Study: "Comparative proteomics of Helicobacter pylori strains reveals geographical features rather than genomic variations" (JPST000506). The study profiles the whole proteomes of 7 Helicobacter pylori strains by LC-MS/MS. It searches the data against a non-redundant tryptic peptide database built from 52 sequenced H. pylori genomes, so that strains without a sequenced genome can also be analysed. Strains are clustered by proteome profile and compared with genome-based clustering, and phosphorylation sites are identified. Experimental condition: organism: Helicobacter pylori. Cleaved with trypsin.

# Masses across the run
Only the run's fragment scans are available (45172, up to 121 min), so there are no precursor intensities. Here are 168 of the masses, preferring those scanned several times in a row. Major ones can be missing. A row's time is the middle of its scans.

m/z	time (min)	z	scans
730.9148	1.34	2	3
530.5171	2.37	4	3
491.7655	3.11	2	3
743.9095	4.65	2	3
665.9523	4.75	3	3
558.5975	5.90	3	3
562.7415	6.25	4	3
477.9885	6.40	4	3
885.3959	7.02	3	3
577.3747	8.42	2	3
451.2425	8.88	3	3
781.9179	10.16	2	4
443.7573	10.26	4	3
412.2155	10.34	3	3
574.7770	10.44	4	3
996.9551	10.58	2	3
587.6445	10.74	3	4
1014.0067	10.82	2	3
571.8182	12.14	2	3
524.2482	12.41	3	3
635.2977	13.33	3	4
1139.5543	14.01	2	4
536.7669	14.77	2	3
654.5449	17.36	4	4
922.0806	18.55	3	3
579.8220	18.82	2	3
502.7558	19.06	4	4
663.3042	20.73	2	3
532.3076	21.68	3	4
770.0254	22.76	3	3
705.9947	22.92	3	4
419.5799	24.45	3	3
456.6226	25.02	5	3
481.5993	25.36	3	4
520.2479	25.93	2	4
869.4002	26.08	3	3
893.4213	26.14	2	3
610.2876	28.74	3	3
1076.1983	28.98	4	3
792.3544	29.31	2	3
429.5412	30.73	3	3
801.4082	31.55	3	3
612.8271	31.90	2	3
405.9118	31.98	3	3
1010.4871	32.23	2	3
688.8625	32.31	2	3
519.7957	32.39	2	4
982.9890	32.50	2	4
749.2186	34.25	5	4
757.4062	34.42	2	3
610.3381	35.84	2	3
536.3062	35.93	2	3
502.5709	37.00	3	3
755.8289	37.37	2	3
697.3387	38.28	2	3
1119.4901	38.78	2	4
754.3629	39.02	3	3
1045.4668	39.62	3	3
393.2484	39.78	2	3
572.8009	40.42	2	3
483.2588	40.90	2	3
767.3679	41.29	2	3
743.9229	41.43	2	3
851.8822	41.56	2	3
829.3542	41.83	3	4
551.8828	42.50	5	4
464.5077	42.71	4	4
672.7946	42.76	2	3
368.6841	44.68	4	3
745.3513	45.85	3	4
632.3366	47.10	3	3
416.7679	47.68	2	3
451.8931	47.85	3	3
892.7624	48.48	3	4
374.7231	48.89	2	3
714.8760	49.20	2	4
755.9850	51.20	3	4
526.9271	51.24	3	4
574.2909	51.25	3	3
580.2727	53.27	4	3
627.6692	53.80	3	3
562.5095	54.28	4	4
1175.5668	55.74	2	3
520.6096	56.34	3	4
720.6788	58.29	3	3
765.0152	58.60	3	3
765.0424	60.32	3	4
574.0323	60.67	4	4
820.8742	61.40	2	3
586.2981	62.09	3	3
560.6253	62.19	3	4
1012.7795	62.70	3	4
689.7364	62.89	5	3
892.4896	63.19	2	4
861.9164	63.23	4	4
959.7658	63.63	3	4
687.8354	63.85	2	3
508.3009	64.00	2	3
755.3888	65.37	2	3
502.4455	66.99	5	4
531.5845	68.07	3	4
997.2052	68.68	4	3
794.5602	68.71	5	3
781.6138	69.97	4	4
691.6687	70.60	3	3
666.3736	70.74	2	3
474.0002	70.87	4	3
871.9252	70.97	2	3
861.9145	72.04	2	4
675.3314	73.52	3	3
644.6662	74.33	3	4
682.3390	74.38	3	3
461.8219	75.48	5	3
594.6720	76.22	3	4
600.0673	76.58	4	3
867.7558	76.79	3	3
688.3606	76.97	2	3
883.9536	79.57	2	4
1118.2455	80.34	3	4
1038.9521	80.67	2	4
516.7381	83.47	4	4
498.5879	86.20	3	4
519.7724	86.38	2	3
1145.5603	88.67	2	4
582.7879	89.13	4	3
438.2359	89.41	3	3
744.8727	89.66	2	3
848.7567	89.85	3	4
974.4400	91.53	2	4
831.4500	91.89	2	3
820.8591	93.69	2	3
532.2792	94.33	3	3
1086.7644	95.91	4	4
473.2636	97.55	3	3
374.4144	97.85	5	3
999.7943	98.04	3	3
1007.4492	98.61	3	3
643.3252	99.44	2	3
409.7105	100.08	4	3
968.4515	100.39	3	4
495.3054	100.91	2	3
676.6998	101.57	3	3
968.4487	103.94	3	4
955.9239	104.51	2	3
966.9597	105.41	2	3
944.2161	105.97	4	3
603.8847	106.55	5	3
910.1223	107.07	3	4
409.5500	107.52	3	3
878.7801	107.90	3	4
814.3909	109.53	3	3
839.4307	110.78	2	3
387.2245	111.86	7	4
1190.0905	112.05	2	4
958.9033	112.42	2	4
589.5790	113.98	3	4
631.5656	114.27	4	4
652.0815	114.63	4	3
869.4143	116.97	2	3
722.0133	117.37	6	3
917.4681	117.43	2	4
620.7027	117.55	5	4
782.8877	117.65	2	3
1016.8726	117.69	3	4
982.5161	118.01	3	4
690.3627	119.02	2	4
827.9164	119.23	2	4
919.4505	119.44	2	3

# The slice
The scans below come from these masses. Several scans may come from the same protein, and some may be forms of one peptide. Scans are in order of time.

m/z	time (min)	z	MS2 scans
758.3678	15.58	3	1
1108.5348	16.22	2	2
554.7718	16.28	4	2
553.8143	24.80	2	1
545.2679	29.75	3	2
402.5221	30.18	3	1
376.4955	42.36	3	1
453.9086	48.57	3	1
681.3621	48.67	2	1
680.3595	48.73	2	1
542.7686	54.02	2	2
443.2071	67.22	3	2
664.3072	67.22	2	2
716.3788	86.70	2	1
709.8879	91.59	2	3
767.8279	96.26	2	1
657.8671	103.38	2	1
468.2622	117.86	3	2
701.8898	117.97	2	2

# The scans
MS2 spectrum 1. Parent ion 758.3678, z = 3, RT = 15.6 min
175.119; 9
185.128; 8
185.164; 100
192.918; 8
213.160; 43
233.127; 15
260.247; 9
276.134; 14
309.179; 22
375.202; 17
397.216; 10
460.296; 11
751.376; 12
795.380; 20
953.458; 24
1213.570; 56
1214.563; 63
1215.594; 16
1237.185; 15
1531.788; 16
Explained peaks:
- y1 +R, 175.119
- y8, 795.380
- y10 +GT, 953.458
- y12 +PY, 1213.570
- b2 +VI, 213.160
- a2, 185.164
- internal-IA, 185.128
- internal-AGF, 276.134
- internal-AGFV, 375.202
- y12 isotope, 1214.563
Candidate peptides:
- VIAGFVAQGGC(+57.02)PYGTGTGGPGH(+57.02)R	35%
Source protein: Peptidyl-prolyl cis-trans isomerase (F7218_03255, A0A221J901), if the peptide is right

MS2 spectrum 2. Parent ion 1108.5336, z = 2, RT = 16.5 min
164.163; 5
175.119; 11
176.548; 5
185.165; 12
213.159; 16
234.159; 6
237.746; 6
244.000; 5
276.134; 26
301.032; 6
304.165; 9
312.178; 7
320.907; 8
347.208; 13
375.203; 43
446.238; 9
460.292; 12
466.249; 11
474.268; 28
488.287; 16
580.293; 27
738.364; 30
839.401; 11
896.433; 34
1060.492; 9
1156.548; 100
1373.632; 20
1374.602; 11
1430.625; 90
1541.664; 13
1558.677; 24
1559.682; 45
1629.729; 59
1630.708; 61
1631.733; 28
Explained peaks:
- y1 +R, 175.119
- y2 +H, 312.178
- y4 +PG, 466.249
- y6 +GG, 580.293
- y8 +GT, 738.364
- y9 +T, 839.401
- y10 +G, 896.433
- y12 +PY, 1156.548
- y15 +GGC(+57.02), 1430.625
- y16 +Q, 1558.677
- y17 +A, 1629.729
- b2 +VI, 213.159
- b5 +AGF, 488.287
- y16-NH3, 1541.664
- a2, 185.165
- a5, 460.292
- internal-AGF, 276.134
- internal-GFV, 304.165
- internal-AGFV, 375.203
- internal-FVAQ, 446.238
- y16 isotope, 1559.682
Candidate peptides:
- VIAGFVAQGGC(+57.02)PYGTGTGGPGHR	99%
Source protein: Peptidyl-prolyl cis-trans isomerase (F7218_03255, A0A221J901)

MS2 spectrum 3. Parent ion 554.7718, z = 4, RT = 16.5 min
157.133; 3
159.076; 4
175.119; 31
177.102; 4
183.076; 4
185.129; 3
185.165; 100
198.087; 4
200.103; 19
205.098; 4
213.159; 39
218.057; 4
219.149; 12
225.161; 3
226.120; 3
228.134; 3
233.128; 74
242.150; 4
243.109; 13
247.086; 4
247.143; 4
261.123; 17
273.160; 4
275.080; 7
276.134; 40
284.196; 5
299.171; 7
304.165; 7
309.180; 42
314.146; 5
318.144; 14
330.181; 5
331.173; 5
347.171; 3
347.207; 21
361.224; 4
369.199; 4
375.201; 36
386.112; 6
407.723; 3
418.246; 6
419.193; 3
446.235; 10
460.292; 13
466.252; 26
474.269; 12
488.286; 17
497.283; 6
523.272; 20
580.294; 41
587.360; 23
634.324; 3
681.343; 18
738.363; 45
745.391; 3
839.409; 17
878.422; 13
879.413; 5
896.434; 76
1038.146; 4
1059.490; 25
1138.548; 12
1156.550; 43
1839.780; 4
The same neutral mass as scan 2, at another charge and at about the same time. The peaks in common include scan 2's b5, y1, y4, y6, y8, y9, y10 and y12.
Explained peaks:
- y1 +R, 175.119
- y3 +GH, 369.199
- y4 +P, 466.252
- y5 +G, 523.272
- y6 +G, 580.294
- y7 +T, 681.343
- y8 +G, 738.363
- y9 +T, 839.409
- y10 +G, 896.434
- y11 +Y, 1059.490
- y12 +P, 1156.550
- b2 +VI, 213.159
- b3 +A, 284.196
- b5 +GF, 488.286
- b6 +V, 587.360
- y10-H2O, 878.422
- y10-NH3, 879.413
- y12-H2O, 1138.548
- a2, 185.165
- a5, 460.292
- internal-IA-CO, 157.133
- internal-GT, 159.076
- internal-GF-CO, 177.102
- internal-IA, 185.129
- internal-AQ, 200.103
- internal-GF, 205.098
- internal-GC(+57.02), 218.057
- internal-FV-CO, 219.149
- internal-PY-CO, 233.128
- internal-IAG, 242.150
- internal-QGG, 243.109
- internal-FV, 247.143
- internal-PY, 261.123
- internal-GGC(+57.02), 275.080
- internal-AGF, 276.134
- internal-VAQ, 299.171
- internal-GFV, 304.165
- internal-AQGG, 314.146
- internal-PYG, 318.144
- internal-AGFV, 375.201
- internal-PYGT, 419.193
Candidate peptides:
- VIAGFVAQGGC(+57.02)PYGTGTGGPGHR	99%
Source protein: Peptidyl-prolyl cis-trans isomerase (F7218_03255, A0A221J901)

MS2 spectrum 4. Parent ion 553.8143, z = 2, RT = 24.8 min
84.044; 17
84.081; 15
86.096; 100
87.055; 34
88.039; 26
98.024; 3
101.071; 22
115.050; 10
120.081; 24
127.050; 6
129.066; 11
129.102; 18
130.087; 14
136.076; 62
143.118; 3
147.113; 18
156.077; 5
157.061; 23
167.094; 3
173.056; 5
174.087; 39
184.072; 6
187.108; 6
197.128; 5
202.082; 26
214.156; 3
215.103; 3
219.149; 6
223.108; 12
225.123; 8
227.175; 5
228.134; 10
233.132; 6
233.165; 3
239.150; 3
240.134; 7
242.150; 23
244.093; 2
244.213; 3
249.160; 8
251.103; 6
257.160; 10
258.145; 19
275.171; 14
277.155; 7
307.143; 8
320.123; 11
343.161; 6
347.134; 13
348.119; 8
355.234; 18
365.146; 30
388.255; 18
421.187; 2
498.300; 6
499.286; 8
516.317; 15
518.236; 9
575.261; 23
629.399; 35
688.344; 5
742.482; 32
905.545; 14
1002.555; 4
Explained peaks:
- y1 +K, 147.113
- y2 +Q, 275.171
- y3 +I, 388.255
- y4 +Q, 516.317
- y5 +L, 629.399
- y6 +L, 742.482
- y7 +Y, 905.545
- b2 +NS, 202.082
- b3 +Y, 365.146
- y1-H2O, 129.102
- y1-NH3, 130.087
- y2-H2O, 257.160
- y2-NH3, 258.145
- y4-H2O, 498.300
- y4-NH3, 499.286
- b2-H2O, 184.072
- b3-H2O, 347.134
- b3-NH3, 348.119
- a1, 87.055
- a2, 174.087
- internal-LQ-CO, 214.156
- internal-SY-CO, 223.108
- internal-LL, 227.175
- internal-LQ, 242.150
- internal-YL-CO, 249.160
- internal-SY, 251.103
- internal-YL, 277.155
- internal-LLQ, 355.234
- imm. Q-NH3, 84.044
- imm. K-NH3, 84.081
- imm. L/I, 86.096
- imm. Q, 101.071
- imm. Y, 136.076
Candidate peptides:
- NSYLLQIQK	99%
Source protein: D-alanine--D-alanine ligase (ddl, P56191)
Further peaks fit a co-eluting peptide: GDVQDVQLNIGPNC(+57.02)K, 3+, precursor 552.94. Ions: b2 173.056, y2 307.143, y3 421.187, y4 518.236, y5 575.261, y6 688.344

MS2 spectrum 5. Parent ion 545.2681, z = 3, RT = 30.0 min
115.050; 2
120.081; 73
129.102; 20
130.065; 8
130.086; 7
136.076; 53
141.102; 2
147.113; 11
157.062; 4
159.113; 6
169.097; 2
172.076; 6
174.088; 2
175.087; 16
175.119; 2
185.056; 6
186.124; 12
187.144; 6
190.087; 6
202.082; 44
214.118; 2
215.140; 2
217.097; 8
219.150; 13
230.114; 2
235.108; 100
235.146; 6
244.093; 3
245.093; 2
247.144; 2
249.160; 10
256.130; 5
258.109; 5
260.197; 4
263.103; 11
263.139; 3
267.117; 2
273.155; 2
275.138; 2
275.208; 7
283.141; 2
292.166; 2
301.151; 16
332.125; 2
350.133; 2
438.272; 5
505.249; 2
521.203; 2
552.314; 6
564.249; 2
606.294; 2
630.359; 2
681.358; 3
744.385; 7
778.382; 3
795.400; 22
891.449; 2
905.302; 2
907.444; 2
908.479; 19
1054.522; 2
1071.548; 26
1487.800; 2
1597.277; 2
Explained peaks:
- y1 +K, 147.113
- y2 +K, 275.208
- y3 +Y, 438.272
- y4 +N, 552.314
- y5 +E, 681.358
- y6 +N, 795.400
- y7 +L, 908.479
- y8 +Y, 1071.548
- b2 +DF, 263.103
- b3 +S, 350.133
- y1-H2O, 129.102
- y1-NH3, 130.086
- y8-NH3, 1054.522
- b2-H2O, 245.093
- b3-H2O, 332.125
- a2, 235.108
- internal-SN-CO, 174.088
- internal-NV-CO, 186.124
- internal-SN, 202.082
- internal-NV, 214.118
- internal-VY-CO, 235.146
- internal-NE, 244.093
- internal-VY, 263.139
- internal-SNV-H2O, 283.141
- internal-YK, 292.166
- internal-SNV, 301.151
- internal-NENY, 521.203
- imm. F, 120.081
- imm. Y, 136.076
Candidate peptides:
- DFSNVYLNENYKK	99%
Source protein: Glycosyltransferase family 8 protein (F7218_06430, A0A7K1P199)

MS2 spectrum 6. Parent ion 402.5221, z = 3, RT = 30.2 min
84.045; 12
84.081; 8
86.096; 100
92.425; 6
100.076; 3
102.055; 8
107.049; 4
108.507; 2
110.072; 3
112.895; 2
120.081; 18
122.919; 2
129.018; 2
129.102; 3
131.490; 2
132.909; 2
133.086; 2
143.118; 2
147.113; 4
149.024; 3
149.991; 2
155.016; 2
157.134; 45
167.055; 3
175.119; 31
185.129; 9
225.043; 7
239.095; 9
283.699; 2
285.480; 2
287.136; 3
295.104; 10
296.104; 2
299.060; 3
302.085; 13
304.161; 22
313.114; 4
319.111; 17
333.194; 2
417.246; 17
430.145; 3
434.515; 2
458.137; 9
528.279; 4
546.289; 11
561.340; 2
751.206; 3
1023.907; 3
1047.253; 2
Explained peaks: nothing assigned
Candidate peptides: no reliable match

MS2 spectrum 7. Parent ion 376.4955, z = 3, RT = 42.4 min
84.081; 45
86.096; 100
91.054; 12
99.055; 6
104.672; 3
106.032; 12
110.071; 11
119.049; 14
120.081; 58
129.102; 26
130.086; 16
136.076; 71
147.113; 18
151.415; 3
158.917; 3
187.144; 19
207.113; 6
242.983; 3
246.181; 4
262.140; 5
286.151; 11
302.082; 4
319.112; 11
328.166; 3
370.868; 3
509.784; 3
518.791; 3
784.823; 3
Explained peaks: nothing assigned
Candidate peptides: unknown

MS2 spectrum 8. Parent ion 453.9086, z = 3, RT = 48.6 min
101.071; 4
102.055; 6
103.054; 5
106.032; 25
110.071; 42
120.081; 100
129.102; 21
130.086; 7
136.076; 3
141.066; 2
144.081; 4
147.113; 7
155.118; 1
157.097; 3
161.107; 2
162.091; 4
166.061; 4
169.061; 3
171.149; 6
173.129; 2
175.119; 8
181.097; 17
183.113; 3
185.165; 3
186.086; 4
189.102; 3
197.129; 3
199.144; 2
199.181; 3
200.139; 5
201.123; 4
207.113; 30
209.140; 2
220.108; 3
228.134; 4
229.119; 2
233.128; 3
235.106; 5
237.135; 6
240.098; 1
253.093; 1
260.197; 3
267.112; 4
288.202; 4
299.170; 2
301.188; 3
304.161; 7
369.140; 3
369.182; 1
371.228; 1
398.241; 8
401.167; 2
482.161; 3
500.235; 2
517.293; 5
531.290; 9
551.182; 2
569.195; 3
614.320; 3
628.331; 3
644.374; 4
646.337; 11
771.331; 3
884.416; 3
Explained peaks:
- y1 +K, 147.113
- y2 +L, 260.197
- y4 +EQ, 517.293
- y5 +E, 646.337
- b2 +AN, 186.086
- b3 +L, 299.170
- y1-H2O, 129.102
- y1-NH3, 130.086
- y3-NH3, 371.228
- y5-H2O, 628.331
- b2-NH3, 169.061
- b4-NH3, 369.182
- imm. Q, 101.071
- imm. E, 102.055
Candidate peptides:
- ANLSNTLEEQLK	90%
Source protein: a variant or close relative of D-alanine--D-alanine ligase (ddl, P56191)
Further peaks fit a co-eluting peptide: HDNDSFLNELR, 3+, precursor 453.88. Ions: y1 175.119, b2 253.093, y2 288.202, b4 482.161, y4 531.290, b5 569.195, y5 644.374

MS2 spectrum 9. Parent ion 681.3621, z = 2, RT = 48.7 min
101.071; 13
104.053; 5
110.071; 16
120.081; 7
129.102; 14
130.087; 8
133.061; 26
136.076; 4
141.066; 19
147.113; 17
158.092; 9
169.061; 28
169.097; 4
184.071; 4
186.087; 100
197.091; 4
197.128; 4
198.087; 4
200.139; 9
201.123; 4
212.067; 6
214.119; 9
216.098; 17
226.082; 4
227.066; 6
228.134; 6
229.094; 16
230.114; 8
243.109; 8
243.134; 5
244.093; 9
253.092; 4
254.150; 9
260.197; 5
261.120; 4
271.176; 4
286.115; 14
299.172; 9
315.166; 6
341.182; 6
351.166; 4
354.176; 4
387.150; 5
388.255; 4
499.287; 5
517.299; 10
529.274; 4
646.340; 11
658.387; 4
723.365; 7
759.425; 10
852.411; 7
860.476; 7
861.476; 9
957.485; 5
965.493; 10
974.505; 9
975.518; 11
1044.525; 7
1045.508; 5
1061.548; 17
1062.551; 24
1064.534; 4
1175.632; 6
Explained peaks:
- y1 +K, 147.113
- y2 +L, 260.197
- y3 +Q, 388.255
- y4 +E, 517.299
- y5 +E, 646.340
- y6 +L, 759.425
- y7 +T, 860.476
- y9 +SN, 1061.548
- b2 +AN, 186.087
- b3 +L, 299.172
- y1-H2O, 129.102
- y1-NH3, 130.087
- y4-H2O, 499.287
- y8-NH3, 957.485
- y9-NH3, 1044.525
- b2-NH3, 169.061
- a2, 158.092
- a3, 271.176
- internal-NT-H2O, 198.087
- internal-NL-CO, 200.139
- internal-LS, 201.123
- internal-NT, 216.098
- internal-NL, 228.134
- internal-LE, 243.134
- internal-NLS, 315.166
- internal-EEQ, 387.150
- imm. Q, 101.071
- y7 isotope, 861.476
- y9 isotope, 1062.551
Candidate peptides:
- ANLSNTLEEQLK isolated at M+2	99%
Source protein: a variant or close relative of D-alanine--D-alanine ligase (ddl, P56191)

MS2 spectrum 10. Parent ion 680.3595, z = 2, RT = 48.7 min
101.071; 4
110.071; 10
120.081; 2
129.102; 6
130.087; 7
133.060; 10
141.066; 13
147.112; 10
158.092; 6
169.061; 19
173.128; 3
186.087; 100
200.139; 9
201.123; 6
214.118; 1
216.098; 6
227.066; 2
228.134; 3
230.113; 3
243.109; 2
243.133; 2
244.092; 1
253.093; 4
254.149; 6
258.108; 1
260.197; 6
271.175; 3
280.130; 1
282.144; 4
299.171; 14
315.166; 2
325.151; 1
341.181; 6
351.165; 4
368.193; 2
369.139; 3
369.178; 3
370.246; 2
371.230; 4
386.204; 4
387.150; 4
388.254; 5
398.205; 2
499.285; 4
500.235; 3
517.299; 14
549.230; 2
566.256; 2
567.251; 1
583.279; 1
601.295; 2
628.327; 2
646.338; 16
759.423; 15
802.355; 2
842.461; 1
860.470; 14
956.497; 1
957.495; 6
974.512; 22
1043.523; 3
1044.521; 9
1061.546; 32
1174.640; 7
The same neutral mass as scan 8, in a different charge state and at about the same time. Shared peaks include scan 8's b2, b3, y1, y2, y4 and y5.
Explained peaks:
- y1 +K, 147.112
- y2 +L, 260.197
- y3 +Q, 388.254
- y4 +E, 517.299
- y5 +E, 646.338
- y6 +L, 759.423
- y7 +T, 860.470
- y8 +N, 974.512
- y9 +S, 1061.546
- y10 +L, 1174.640
- b2 +AN, 186.087
- b3 +L, 299.171
- b4 +S, 386.204
- b6 +NT, 601.295
- y1-H2O, 129.102
- y1-NH3, 130.087
- y3-H2O, 370.246
- y3-NH3, 371.230
- y4-H2O, 499.285
- y5-H2O, 628.327
- y7-H2O, 842.461
- y8-H2O, 956.497
- y8-NH3, 957.495
- y9-NH3, 1044.521
- b2-NH3, 169.061
- b3-NH3, 282.144
- b4-H2O, 368.193
- b4-NH3, 369.178
- b6-H2O, 583.279
- a2, 158.092
- a3, 271.175
- internal-LS-CO, 173.128
- internal-NL-CO, 200.139
- internal-LS, 201.123
- internal-NT, 216.098
- internal-NL, 228.134
- internal-EQ-CO, 230.113
- internal-LE, 243.133
- internal-EQ, 258.108
- internal-NLS, 315.166
- internal-EEQ-H2O, 369.139
- internal-EEQ, 387.150
- internal-LEEQ, 500.235
- imm. Q, 101.071
Candidate peptides:
- ANLSNTLEEQLK	99%
Source protein: a variant or close relative of D-alanine--D-alanine ligase (ddl, P56191)

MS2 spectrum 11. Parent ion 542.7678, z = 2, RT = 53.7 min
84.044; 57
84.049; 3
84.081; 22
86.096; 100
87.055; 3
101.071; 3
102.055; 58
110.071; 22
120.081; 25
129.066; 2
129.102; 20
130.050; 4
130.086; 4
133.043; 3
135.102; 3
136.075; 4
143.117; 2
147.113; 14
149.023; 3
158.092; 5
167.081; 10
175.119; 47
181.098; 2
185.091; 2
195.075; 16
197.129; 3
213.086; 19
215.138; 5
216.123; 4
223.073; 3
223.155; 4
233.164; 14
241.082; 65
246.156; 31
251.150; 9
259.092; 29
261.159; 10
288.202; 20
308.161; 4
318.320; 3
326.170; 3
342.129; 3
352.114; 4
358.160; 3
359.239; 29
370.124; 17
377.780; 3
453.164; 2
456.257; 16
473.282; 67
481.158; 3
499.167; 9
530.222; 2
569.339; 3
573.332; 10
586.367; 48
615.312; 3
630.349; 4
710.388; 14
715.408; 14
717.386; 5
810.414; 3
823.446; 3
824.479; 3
Explained peaks:
- y1 +R, 175.119
- y2 +L, 288.202
- y3 +A, 359.239
- y4 +N, 473.282
- y5 +L, 586.367
- y6 +E, 715.408
- b2 +(-17.03)-QE, 241.082
- b3 +E, 370.124
- b4 +E, 499.167
- y1-NH3, 158.092
- y4-NH3, 456.257
- y5-NH3, 569.339
- b2-H2O, 223.073
- b3-H2O, 352.114
- b4-H2O, 481.158
- a1, 84.044
- a2, 213.086
- a3, 342.129
- internal-EE, 259.092
- imm. L/I, 86.096
- imm. N, 87.055
- imm. Q, 101.071
- imm. E, 102.055
Candidate peptides:
- (-17.03)-QEEELNALR	99%
Source protein: DUF904 domain-containing protein (DD776_02260, A0A3N5C890)

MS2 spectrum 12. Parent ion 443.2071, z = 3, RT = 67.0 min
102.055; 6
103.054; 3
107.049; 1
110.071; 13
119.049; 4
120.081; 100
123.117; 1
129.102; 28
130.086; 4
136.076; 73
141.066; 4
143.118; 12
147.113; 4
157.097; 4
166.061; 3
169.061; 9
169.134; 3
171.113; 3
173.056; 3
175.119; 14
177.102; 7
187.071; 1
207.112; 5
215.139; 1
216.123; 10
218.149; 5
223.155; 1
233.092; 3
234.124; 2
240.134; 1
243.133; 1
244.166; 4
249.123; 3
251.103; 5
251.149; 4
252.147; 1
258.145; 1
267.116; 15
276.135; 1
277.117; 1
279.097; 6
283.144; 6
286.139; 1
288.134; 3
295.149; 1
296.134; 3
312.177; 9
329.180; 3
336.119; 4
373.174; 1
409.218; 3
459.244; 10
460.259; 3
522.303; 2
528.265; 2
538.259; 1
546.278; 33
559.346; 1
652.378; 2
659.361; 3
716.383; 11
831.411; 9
Explained peaks:
- y1 +R, 175.119
- y2 +H, 312.177
- y3 +F, 459.244
- y4 +S, 546.278
- y5 +L, 659.361
- y6 +G, 716.383
- y7 +D, 831.411
- b2 +EG, 187.071
- y2-NH3, 295.149
- y4-H2O, 528.265
- b2-H2O, 169.061
- a1, 102.055
- internal-GL-CO, 143.118
- internal-GL, 171.113
- internal-DG, 173.056
- internal-GLS-H2O, 240.134
- internal-YD-CO, 251.103
- internal-GLS, 258.145
- internal-YD, 279.097
- internal-DGL, 286.139
- internal-YDG, 336.119
- internal-DGLS, 373.174
- imm. H, 110.071
- imm. F, 120.081
- imm. Y, 136.076
Candidate peptides:
- EGFYDGLSFHR	99%
Source protein: Peptidyl-prolyl cis-trans isomerase (F7218_03255, A0A221J901)

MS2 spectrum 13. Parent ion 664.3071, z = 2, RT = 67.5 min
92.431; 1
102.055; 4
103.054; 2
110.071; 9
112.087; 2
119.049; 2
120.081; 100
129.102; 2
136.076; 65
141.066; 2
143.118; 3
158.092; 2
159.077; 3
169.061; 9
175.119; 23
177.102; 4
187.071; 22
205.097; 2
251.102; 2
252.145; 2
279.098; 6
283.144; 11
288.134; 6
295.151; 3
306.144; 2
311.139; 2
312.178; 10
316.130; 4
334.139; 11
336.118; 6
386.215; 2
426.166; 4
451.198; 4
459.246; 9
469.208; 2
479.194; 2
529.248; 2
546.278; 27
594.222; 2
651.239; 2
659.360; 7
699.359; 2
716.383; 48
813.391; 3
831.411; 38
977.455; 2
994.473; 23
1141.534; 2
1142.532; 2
Same neutral mass as scan 12, at another charge. Shared peaks include that scan's b2, y1, y2, y3, y4, y5, y6 and y7.
Explained peaks:
- y1 +R, 175.119
- y2 +H, 312.178
- y3 +F, 459.246
- y4 +S, 546.278
- y5 +L, 659.360
- y6 +G, 716.383
- y7 +D, 831.411
- y8 +Y, 994.473
- y9 +F, 1141.534
- b2 +EG, 187.071
- b3 +F, 334.139
- y1-NH3, 158.092
- y2-NH3, 295.151
- y4-NH3, 529.248
- y6-NH3, 699.359
- y8-NH3, 977.455
- b2-H2O, 169.061
- b3-H2O, 316.130
- b4-H2O, 479.194
- b5-H2O, 594.222
- b6-H2O, 651.239
- a1, 102.055
- a2, 159.077
- a3, 306.144
- internal-GF-CO, 177.102
- internal-GF, 205.097
- internal-YD-CO, 251.102
- internal-YD, 279.098
- internal-FY-CO, 283.144
- internal-FY, 311.139
- internal-YDG, 336.118
- internal-FYD, 426.166
- imm. H, 110.071
- imm. R-NH3, 112.087
- imm. F, 120.081
- imm. Y, 136.076
- y9 isotope, 1142.532
Candidate peptides:
- EGFYDGLSFHR	99%
Source protein: Peptidyl-prolyl cis-trans isomerase (F7218_03255, A0A221J901)

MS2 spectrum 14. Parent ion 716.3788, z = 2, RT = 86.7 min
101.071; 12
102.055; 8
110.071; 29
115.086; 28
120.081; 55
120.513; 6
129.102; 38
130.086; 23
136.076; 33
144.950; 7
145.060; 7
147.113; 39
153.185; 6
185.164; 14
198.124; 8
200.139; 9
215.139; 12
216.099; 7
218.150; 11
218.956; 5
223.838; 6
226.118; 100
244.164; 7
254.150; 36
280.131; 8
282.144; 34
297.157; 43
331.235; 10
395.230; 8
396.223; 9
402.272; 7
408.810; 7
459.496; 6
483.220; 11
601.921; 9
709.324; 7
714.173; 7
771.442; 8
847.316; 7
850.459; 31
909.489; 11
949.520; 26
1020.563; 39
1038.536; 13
Explained peaks:
- y1 +K, 147.113
- y2 +A, 218.150
- y3 +L, 331.235
- y4 +A, 402.272
- y8, 850.459
- y9 +V, 949.520
- y10 +A, 1020.563
- b5, 483.220
- y1-H2O, 129.102
- y1-NH3, 130.086
- y2-H2O, 200.139
- internal-APQ, 297.157
- internal-PQAV, 396.223
- imm. Q, 101.071
- imm. F, 120.081
Candidate peptides:
- DAPQAVSN(+0.98)FVALAK	95%
Source protein: Peptidyl-prolyl cis-trans isomerase (F7218_03255, A0A221J901)

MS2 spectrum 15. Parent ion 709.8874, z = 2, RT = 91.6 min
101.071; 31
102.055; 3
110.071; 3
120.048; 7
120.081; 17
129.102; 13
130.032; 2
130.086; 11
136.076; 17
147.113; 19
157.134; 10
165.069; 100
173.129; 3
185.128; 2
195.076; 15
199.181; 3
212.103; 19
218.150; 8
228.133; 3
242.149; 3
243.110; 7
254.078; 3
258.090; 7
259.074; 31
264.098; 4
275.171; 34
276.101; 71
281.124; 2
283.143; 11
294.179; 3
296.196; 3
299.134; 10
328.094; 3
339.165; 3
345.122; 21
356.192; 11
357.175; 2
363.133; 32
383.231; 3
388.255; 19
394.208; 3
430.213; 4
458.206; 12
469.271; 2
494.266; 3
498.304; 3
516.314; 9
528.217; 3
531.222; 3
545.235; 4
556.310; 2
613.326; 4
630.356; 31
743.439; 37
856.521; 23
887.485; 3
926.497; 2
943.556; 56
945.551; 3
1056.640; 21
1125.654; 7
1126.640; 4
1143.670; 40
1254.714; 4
Explained peaks:
- y1 +K, 147.113
- y2 +A, 218.150
- y3 +G, 275.171
- y4 +L, 388.255
- y5 +Q, 516.314
- y6 +N, 630.356
- y7 +L, 743.439
- y8 +L, 856.521
- y9 +S, 943.556
- y10 +L, 1056.640
- y11 +S, 1143.670
- b2 +M(+15.99)Q, 276.101
- b3 +S, 363.133
- y1-H2O, 129.102
- y1-NH3, 130.086
- y6-NH3, 613.326
- y11-H2O, 1125.654
- y11-NH3, 1126.640
- y12-NH3, 1254.714
- b2-CH4SO, 212.103
- b2-H2O, 258.090
- b2-NH3, 259.074
- b3-CH4SO, 299.134
- b3-H2O, 345.122
- b4-H2O, 458.206
- b5-H2O, 545.235
- a1, 120.048
- internal-LN, 228.133
- internal-QL, 242.149
- internal-NQ, 243.110
- internal-LNQ, 356.192
- imm. Q, 101.071
Candidate peptides:
- M(+15.99)QSLSLLNQLGAK	99%
Source protein: DUF904 domain-containing protein (DD776_02260, A0A3N5C890)

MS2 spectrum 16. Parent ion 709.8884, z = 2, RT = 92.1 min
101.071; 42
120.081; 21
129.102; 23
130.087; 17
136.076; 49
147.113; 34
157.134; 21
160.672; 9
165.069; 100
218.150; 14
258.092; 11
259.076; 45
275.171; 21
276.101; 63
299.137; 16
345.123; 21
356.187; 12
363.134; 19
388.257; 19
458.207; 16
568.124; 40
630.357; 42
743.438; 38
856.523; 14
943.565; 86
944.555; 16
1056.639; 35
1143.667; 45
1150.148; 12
The same precursor as scan 15. Recurring here: that scan's y3, y4, y6, y7, y8, y9, y10 and y11.
Explained peaks:
- y1 +K, 147.113
- y2 +A, 218.150
- y3 +G, 275.171
- y4 +L, 388.257
- y6 +NQ, 630.357
- y7 +L, 743.438
- y8 +L, 856.523
- y9 +S, 943.565
- y10 +L, 1056.639
- y11 +S, 1143.667
- b2 +M(+15.99)Q, 276.101
- b3 +S, 363.134
- y1-H2O, 129.102
- y1-NH3, 130.087
- b2-H2O, 258.092
- b2-NH3, 259.076
- b3-CH4SO, 299.137
- b3-H2O, 345.123
- b4-H2O, 458.207
- imm. Q, 101.071
Candidate peptides:
- M(+15.99)QSLSLLNQLGAK	99%
Source protein: DUF904 domain-containing protein (DD776_02260, A0A3N5C890)

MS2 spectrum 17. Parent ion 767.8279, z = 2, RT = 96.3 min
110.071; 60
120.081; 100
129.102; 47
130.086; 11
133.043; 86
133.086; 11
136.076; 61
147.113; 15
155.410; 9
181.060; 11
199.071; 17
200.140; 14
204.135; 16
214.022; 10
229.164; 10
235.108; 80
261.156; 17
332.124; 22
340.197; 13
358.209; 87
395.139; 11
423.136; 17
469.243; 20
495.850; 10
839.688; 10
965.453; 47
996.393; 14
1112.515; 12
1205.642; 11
Explained peaks:
- y1 +K, 147.113
- y2 +N, 261.156
- y3 +P, 358.209
- y8, 965.453
- y9 +F, 1112.515
- b3 +DFC(+57.02), 423.136
- y1-H2O, 129.102
- y1-NH3, 130.086
- y3-H2O, 340.197
- y4-H2O, 469.243
- a2, 235.108
- a3, 395.139
- imm. F, 120.081
- imm. C(cam), 133.043
- imm. Y, 136.076
Candidate peptides:
- DFC(+57.02)FSYVEEPNK	90%
Source protein: D-alanine--D-alanine ligase (ddl, P56191)

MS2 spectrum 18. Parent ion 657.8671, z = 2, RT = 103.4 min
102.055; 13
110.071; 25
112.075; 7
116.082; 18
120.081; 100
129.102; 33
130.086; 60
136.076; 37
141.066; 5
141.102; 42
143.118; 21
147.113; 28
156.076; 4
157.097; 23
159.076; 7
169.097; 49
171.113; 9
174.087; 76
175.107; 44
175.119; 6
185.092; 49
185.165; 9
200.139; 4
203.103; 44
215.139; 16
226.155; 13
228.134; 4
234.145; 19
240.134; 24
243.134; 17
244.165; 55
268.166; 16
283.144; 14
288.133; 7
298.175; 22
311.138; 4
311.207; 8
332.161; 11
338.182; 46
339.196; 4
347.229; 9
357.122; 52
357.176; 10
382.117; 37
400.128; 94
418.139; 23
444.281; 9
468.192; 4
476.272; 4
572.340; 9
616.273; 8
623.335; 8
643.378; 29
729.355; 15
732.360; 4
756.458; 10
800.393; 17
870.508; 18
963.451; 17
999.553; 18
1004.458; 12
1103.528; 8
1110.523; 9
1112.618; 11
Explained peaks:
- y1 +K, 147.113
- y2 +P, 244.165
- y4 +SL, 444.281
- y5 +Q, 572.340
- y6 +A, 643.378
- y7 +L, 756.458
- y8 +N, 870.508
- y9 +E, 999.553
- b2 +TT, 203.103
- y1-H2O, 129.102
- y1-NH3, 130.086
- y2-H2O, 226.155
- b2-H2O, 185.092
- b3-H2O, 298.175
- a2, 175.107
- internal-LEN, 357.176
- imm. E, 102.055
Candidate peptides:
- TTLENLAQSLPK	99%
Source protein: D-alanine--D-alanine ligase (ddl, P56191)
Further peaks fit a co-eluting peptide: TTFYALYDYR, 2+, precursor 656.81. Ions: y1 175.119, y2 338.182, y4 616.273, y5 729.355, y6 800.393, y7 963.451, y8 1110.523

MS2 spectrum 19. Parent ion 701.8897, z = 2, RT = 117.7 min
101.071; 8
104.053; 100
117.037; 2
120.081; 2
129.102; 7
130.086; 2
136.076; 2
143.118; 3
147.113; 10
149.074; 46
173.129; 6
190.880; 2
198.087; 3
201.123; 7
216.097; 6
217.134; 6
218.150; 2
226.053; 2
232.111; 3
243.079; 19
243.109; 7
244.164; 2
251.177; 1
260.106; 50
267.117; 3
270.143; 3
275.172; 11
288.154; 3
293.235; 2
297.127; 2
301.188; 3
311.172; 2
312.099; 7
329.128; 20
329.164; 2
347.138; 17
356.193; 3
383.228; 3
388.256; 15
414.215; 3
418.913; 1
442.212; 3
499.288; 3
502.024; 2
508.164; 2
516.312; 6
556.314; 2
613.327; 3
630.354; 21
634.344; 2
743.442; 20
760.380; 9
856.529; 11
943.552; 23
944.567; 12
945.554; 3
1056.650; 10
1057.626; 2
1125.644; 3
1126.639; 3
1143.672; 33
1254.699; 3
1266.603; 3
Compared with scan 15, the neutral mass is about 16.00 Da lighter. The peaks in common include that scan's y4, y5, y6, y7, y8, y9, y10 and y11. Moved by the same mass: scan 15's b2 to 260.106, b3 to 347.138.
Explained peaks:
- y1 +K, 147.113
- y2 +A, 218.150
- y3 +G, 275.172
- y4 +L, 388.256
- y5 +Q, 516.312
- y6 +N, 630.354
- y7 +L, 743.442
- y8 +L, 856.529
- y9 +S, 943.552
- y10 +L, 1056.650
- y11 +S, 1143.672
- b2 +MQ, 260.106
- b3 +S, 347.138
- y1-H2O, 129.102
- y1-NH3, 130.086
- y2-NH3, 201.123
- y5-NH3, 499.288
- y6-NH3, 613.327
- y11-H2O, 1125.644
- y11-NH3, 1126.639
- y12-NH3, 1254.699
- b2-NH3, 243.079
- b3-H2O, 329.128
- b4-H2O, 442.212
- a2, 232.111
- internal-QS-H2O, 198.087
- internal-QS, 216.097
- internal-NQ, 243.109
- internal-SLS-H2O, 270.143
- internal-SLS, 288.154
- internal-LNQ, 356.193
- imm. Q, 101.071
- imm. M, 104.053
Candidate peptides:
- MQSLSLLNQLGAK	99%
Source protein: DUF904 domain-containing protein (DD776_02260, A0A3N5C890)

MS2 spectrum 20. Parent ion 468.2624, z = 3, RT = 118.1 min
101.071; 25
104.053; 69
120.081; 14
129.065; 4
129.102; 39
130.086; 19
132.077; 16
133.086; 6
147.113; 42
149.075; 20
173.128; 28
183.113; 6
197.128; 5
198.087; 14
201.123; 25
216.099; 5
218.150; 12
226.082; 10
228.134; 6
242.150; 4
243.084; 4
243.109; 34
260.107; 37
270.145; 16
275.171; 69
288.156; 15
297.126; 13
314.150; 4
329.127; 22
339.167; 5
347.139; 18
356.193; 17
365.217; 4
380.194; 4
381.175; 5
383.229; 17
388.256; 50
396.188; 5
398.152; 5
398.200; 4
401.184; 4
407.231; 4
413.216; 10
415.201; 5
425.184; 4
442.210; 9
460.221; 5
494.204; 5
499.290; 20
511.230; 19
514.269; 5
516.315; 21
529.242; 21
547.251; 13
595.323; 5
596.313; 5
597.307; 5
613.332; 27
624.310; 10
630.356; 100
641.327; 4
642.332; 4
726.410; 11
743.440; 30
Same neutral mass as scan 19, at another charge and at about the same time. Recurring here: scan 19's b3, y1, y2, y3, y4, y5, y6 and y7.
Explained peaks:
- y1 +K, 147.113
- y2 +A, 218.150
- y3 +G, 275.171
- y4 +L, 388.256
- y5 +Q, 516.315
- y6 +N, 630.356
- y7 +L, 743.440
- b2 +MQ, 260.107
- b3 +S, 347.139
- b4 +L, 460.221
- b5 +S, 547.251
- y1-H2O, 129.102
- y1-NH3, 130.086
- y2-NH3, 201.123
- y5-NH3, 499.290
- y6-NH3, 613.332
- y7-NH3, 726.410
- b3-H2O, 329.127
- b4-H2O, 442.210
- b5-H2O, 529.242
- b6-H2O, 642.332
- internal-GA, 129.065
- internal-QS-H2O, 198.087
- internal-QS, 216.099
- internal-LN, 228.134
- internal-QL, 242.150
- internal-NQ, 243.109
- internal-SLS-H2O, 270.145
- internal-SLS, 288.156
- internal-LNQ, 356.193
- internal-NQLG, 413.216
- imm. Q, 101.071
- imm. M, 104.053
Candidate peptides:
- MQSLSLLNQLGAK	99%
Source protein: DUF904 domain-containing protein (DD776_02260, A0A3N5C890)

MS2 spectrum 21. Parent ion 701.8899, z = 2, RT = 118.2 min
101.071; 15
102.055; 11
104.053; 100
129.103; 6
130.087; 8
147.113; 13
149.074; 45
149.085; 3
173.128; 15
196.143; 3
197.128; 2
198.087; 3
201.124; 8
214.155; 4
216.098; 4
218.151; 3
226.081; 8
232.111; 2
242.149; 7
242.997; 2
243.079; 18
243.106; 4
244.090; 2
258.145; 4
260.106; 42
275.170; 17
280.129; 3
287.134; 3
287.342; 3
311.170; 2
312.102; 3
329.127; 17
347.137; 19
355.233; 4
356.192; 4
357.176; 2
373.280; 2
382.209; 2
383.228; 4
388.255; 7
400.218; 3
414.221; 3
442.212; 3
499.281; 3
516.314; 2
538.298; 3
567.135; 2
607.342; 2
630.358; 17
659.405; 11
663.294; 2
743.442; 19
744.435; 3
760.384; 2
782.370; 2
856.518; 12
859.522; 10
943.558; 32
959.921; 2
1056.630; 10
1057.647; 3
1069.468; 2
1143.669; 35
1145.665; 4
The same neutral mass as scan 20, at another charge and at about the same time. Shared peaks include scan 20's b3, y1, y2, y3, y4, y5, y6 and y7.
Explained peaks:
- y1 +K, 147.113
- y2 +A, 218.151
- y3 +G, 275.170
- y4 +L, 388.255
- y5 +Q, 516.314
- y6 +N, 630.358
- y7 +L, 743.442
- y8 +L, 856.518
- y9 +S, 943.558
- y10 +L, 1056.630
- y11 +S, 1143.669
- b2 +MQ, 260.106
- b3 +S, 347.137
- y1-H2O, 129.103
- y1-NH3, 130.087
- y2-NH3, 201.124
- y3-NH3, 258.145
- y5-NH3, 499.281
- b2-NH3, 243.079
- b3-H2O, 329.127
- b4-H2O, 442.212
- a2, 232.111
- internal-QS-H2O, 198.087
- internal-QS, 216.098
- internal-LNQ, 356.192
- imm. Q, 101.071
- imm. M, 104.053
Candidate peptides:
- MQSLSLLNQLGAK	99%
Source protein: DUF904 domain-containing protein (DD776_02260, A0A3N5C890)
Further peaks fit a co-eluting peptide: QLISNNEVENVSIGQTLIK, 3+, precursor 700.38. Ions: b2 242.149, b3 355.233, y3 373.280, y6 659.405, y8 859.522

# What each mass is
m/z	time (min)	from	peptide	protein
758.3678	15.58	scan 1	VIAGFVAQGGC(+57.02)PYGTGTGGPGH(+57.02)R (only a guess)	Peptidyl-prolyl cis-trans isomerase (A0A221J901), if the peptide is right
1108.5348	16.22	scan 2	VIAGFVAQGGC(+57.02)PYGTGTGGPGHR	Peptidyl-prolyl cis-trans isomerase (A0A221J901)
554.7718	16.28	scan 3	VIAGFVAQGGC(+57.02)PYGTGTGGPGHR	Peptidyl-prolyl cis-trans isomerase (A0A221J901)
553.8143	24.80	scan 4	NSYLLQIQK	ddl
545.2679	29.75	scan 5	DFSNVYLNENYKK	Glycosyltransferase family 8 protein (A0A7K1P199)
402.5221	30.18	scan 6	unassigned	-
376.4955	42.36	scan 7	unassigned	-
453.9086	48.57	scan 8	ANLSNTLEEQLK	a variant or close relative of ddl
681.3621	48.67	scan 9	ANLSNTLEEQLK isolated at M+2	a variant or close relative of ddl
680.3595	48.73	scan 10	ANLSNTLEEQLK	a variant or close relative of ddl
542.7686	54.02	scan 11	(-17.03)-QEEELNALR	DUF904 domain-containing protein (A0A3N5C890)
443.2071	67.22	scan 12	EGFYDGLSFHR	Peptidyl-prolyl cis-trans isomerase (A0A221J901)
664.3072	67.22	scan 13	EGFYDGLSFHR	Peptidyl-prolyl cis-trans isomerase (A0A221J901)
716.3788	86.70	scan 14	DAPQAVSN(+0.98)FVALAK	Peptidyl-prolyl cis-trans isomerase (A0A221J901)
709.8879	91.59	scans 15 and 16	M(+15.99)QSLSLLNQLGAK	DUF904 domain-containing protein (A0A3N5C890)
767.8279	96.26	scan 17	DFC(+57.02)FSYVEEPNK	ddl
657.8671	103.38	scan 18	TTLENLAQSLPK	ddl
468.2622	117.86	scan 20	MQSLSLLNQLGAK	DUF904 domain-containing protein (A0A3N5C890)
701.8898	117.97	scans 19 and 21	MQSLSLLNQLGAK	DUF904 domain-containing protein (A0A3N5C890)

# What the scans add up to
- Scans 2, 3, 12, 13 and 14: 3 peptides of Peptidyl-prolyl cis-trans isomerase (F7218_03255, A0A221J901). These scans cover residues 38-85 of its 163 residues. Scan 1 may belong here too.
- Scans 4, 8, 9, 10, 17 and 18: 4 peptides of D-alanine--D-alanine ligase (ddl, P56191) or of its close relatives.
- Scans 11, 15, 16, 19, 20 and 21: 2 peptides of DUF904 domain-containing protein (DD776_02260, A0A3N5C890). These scans cover residues 2-14 and 25-33 of its 78 residues.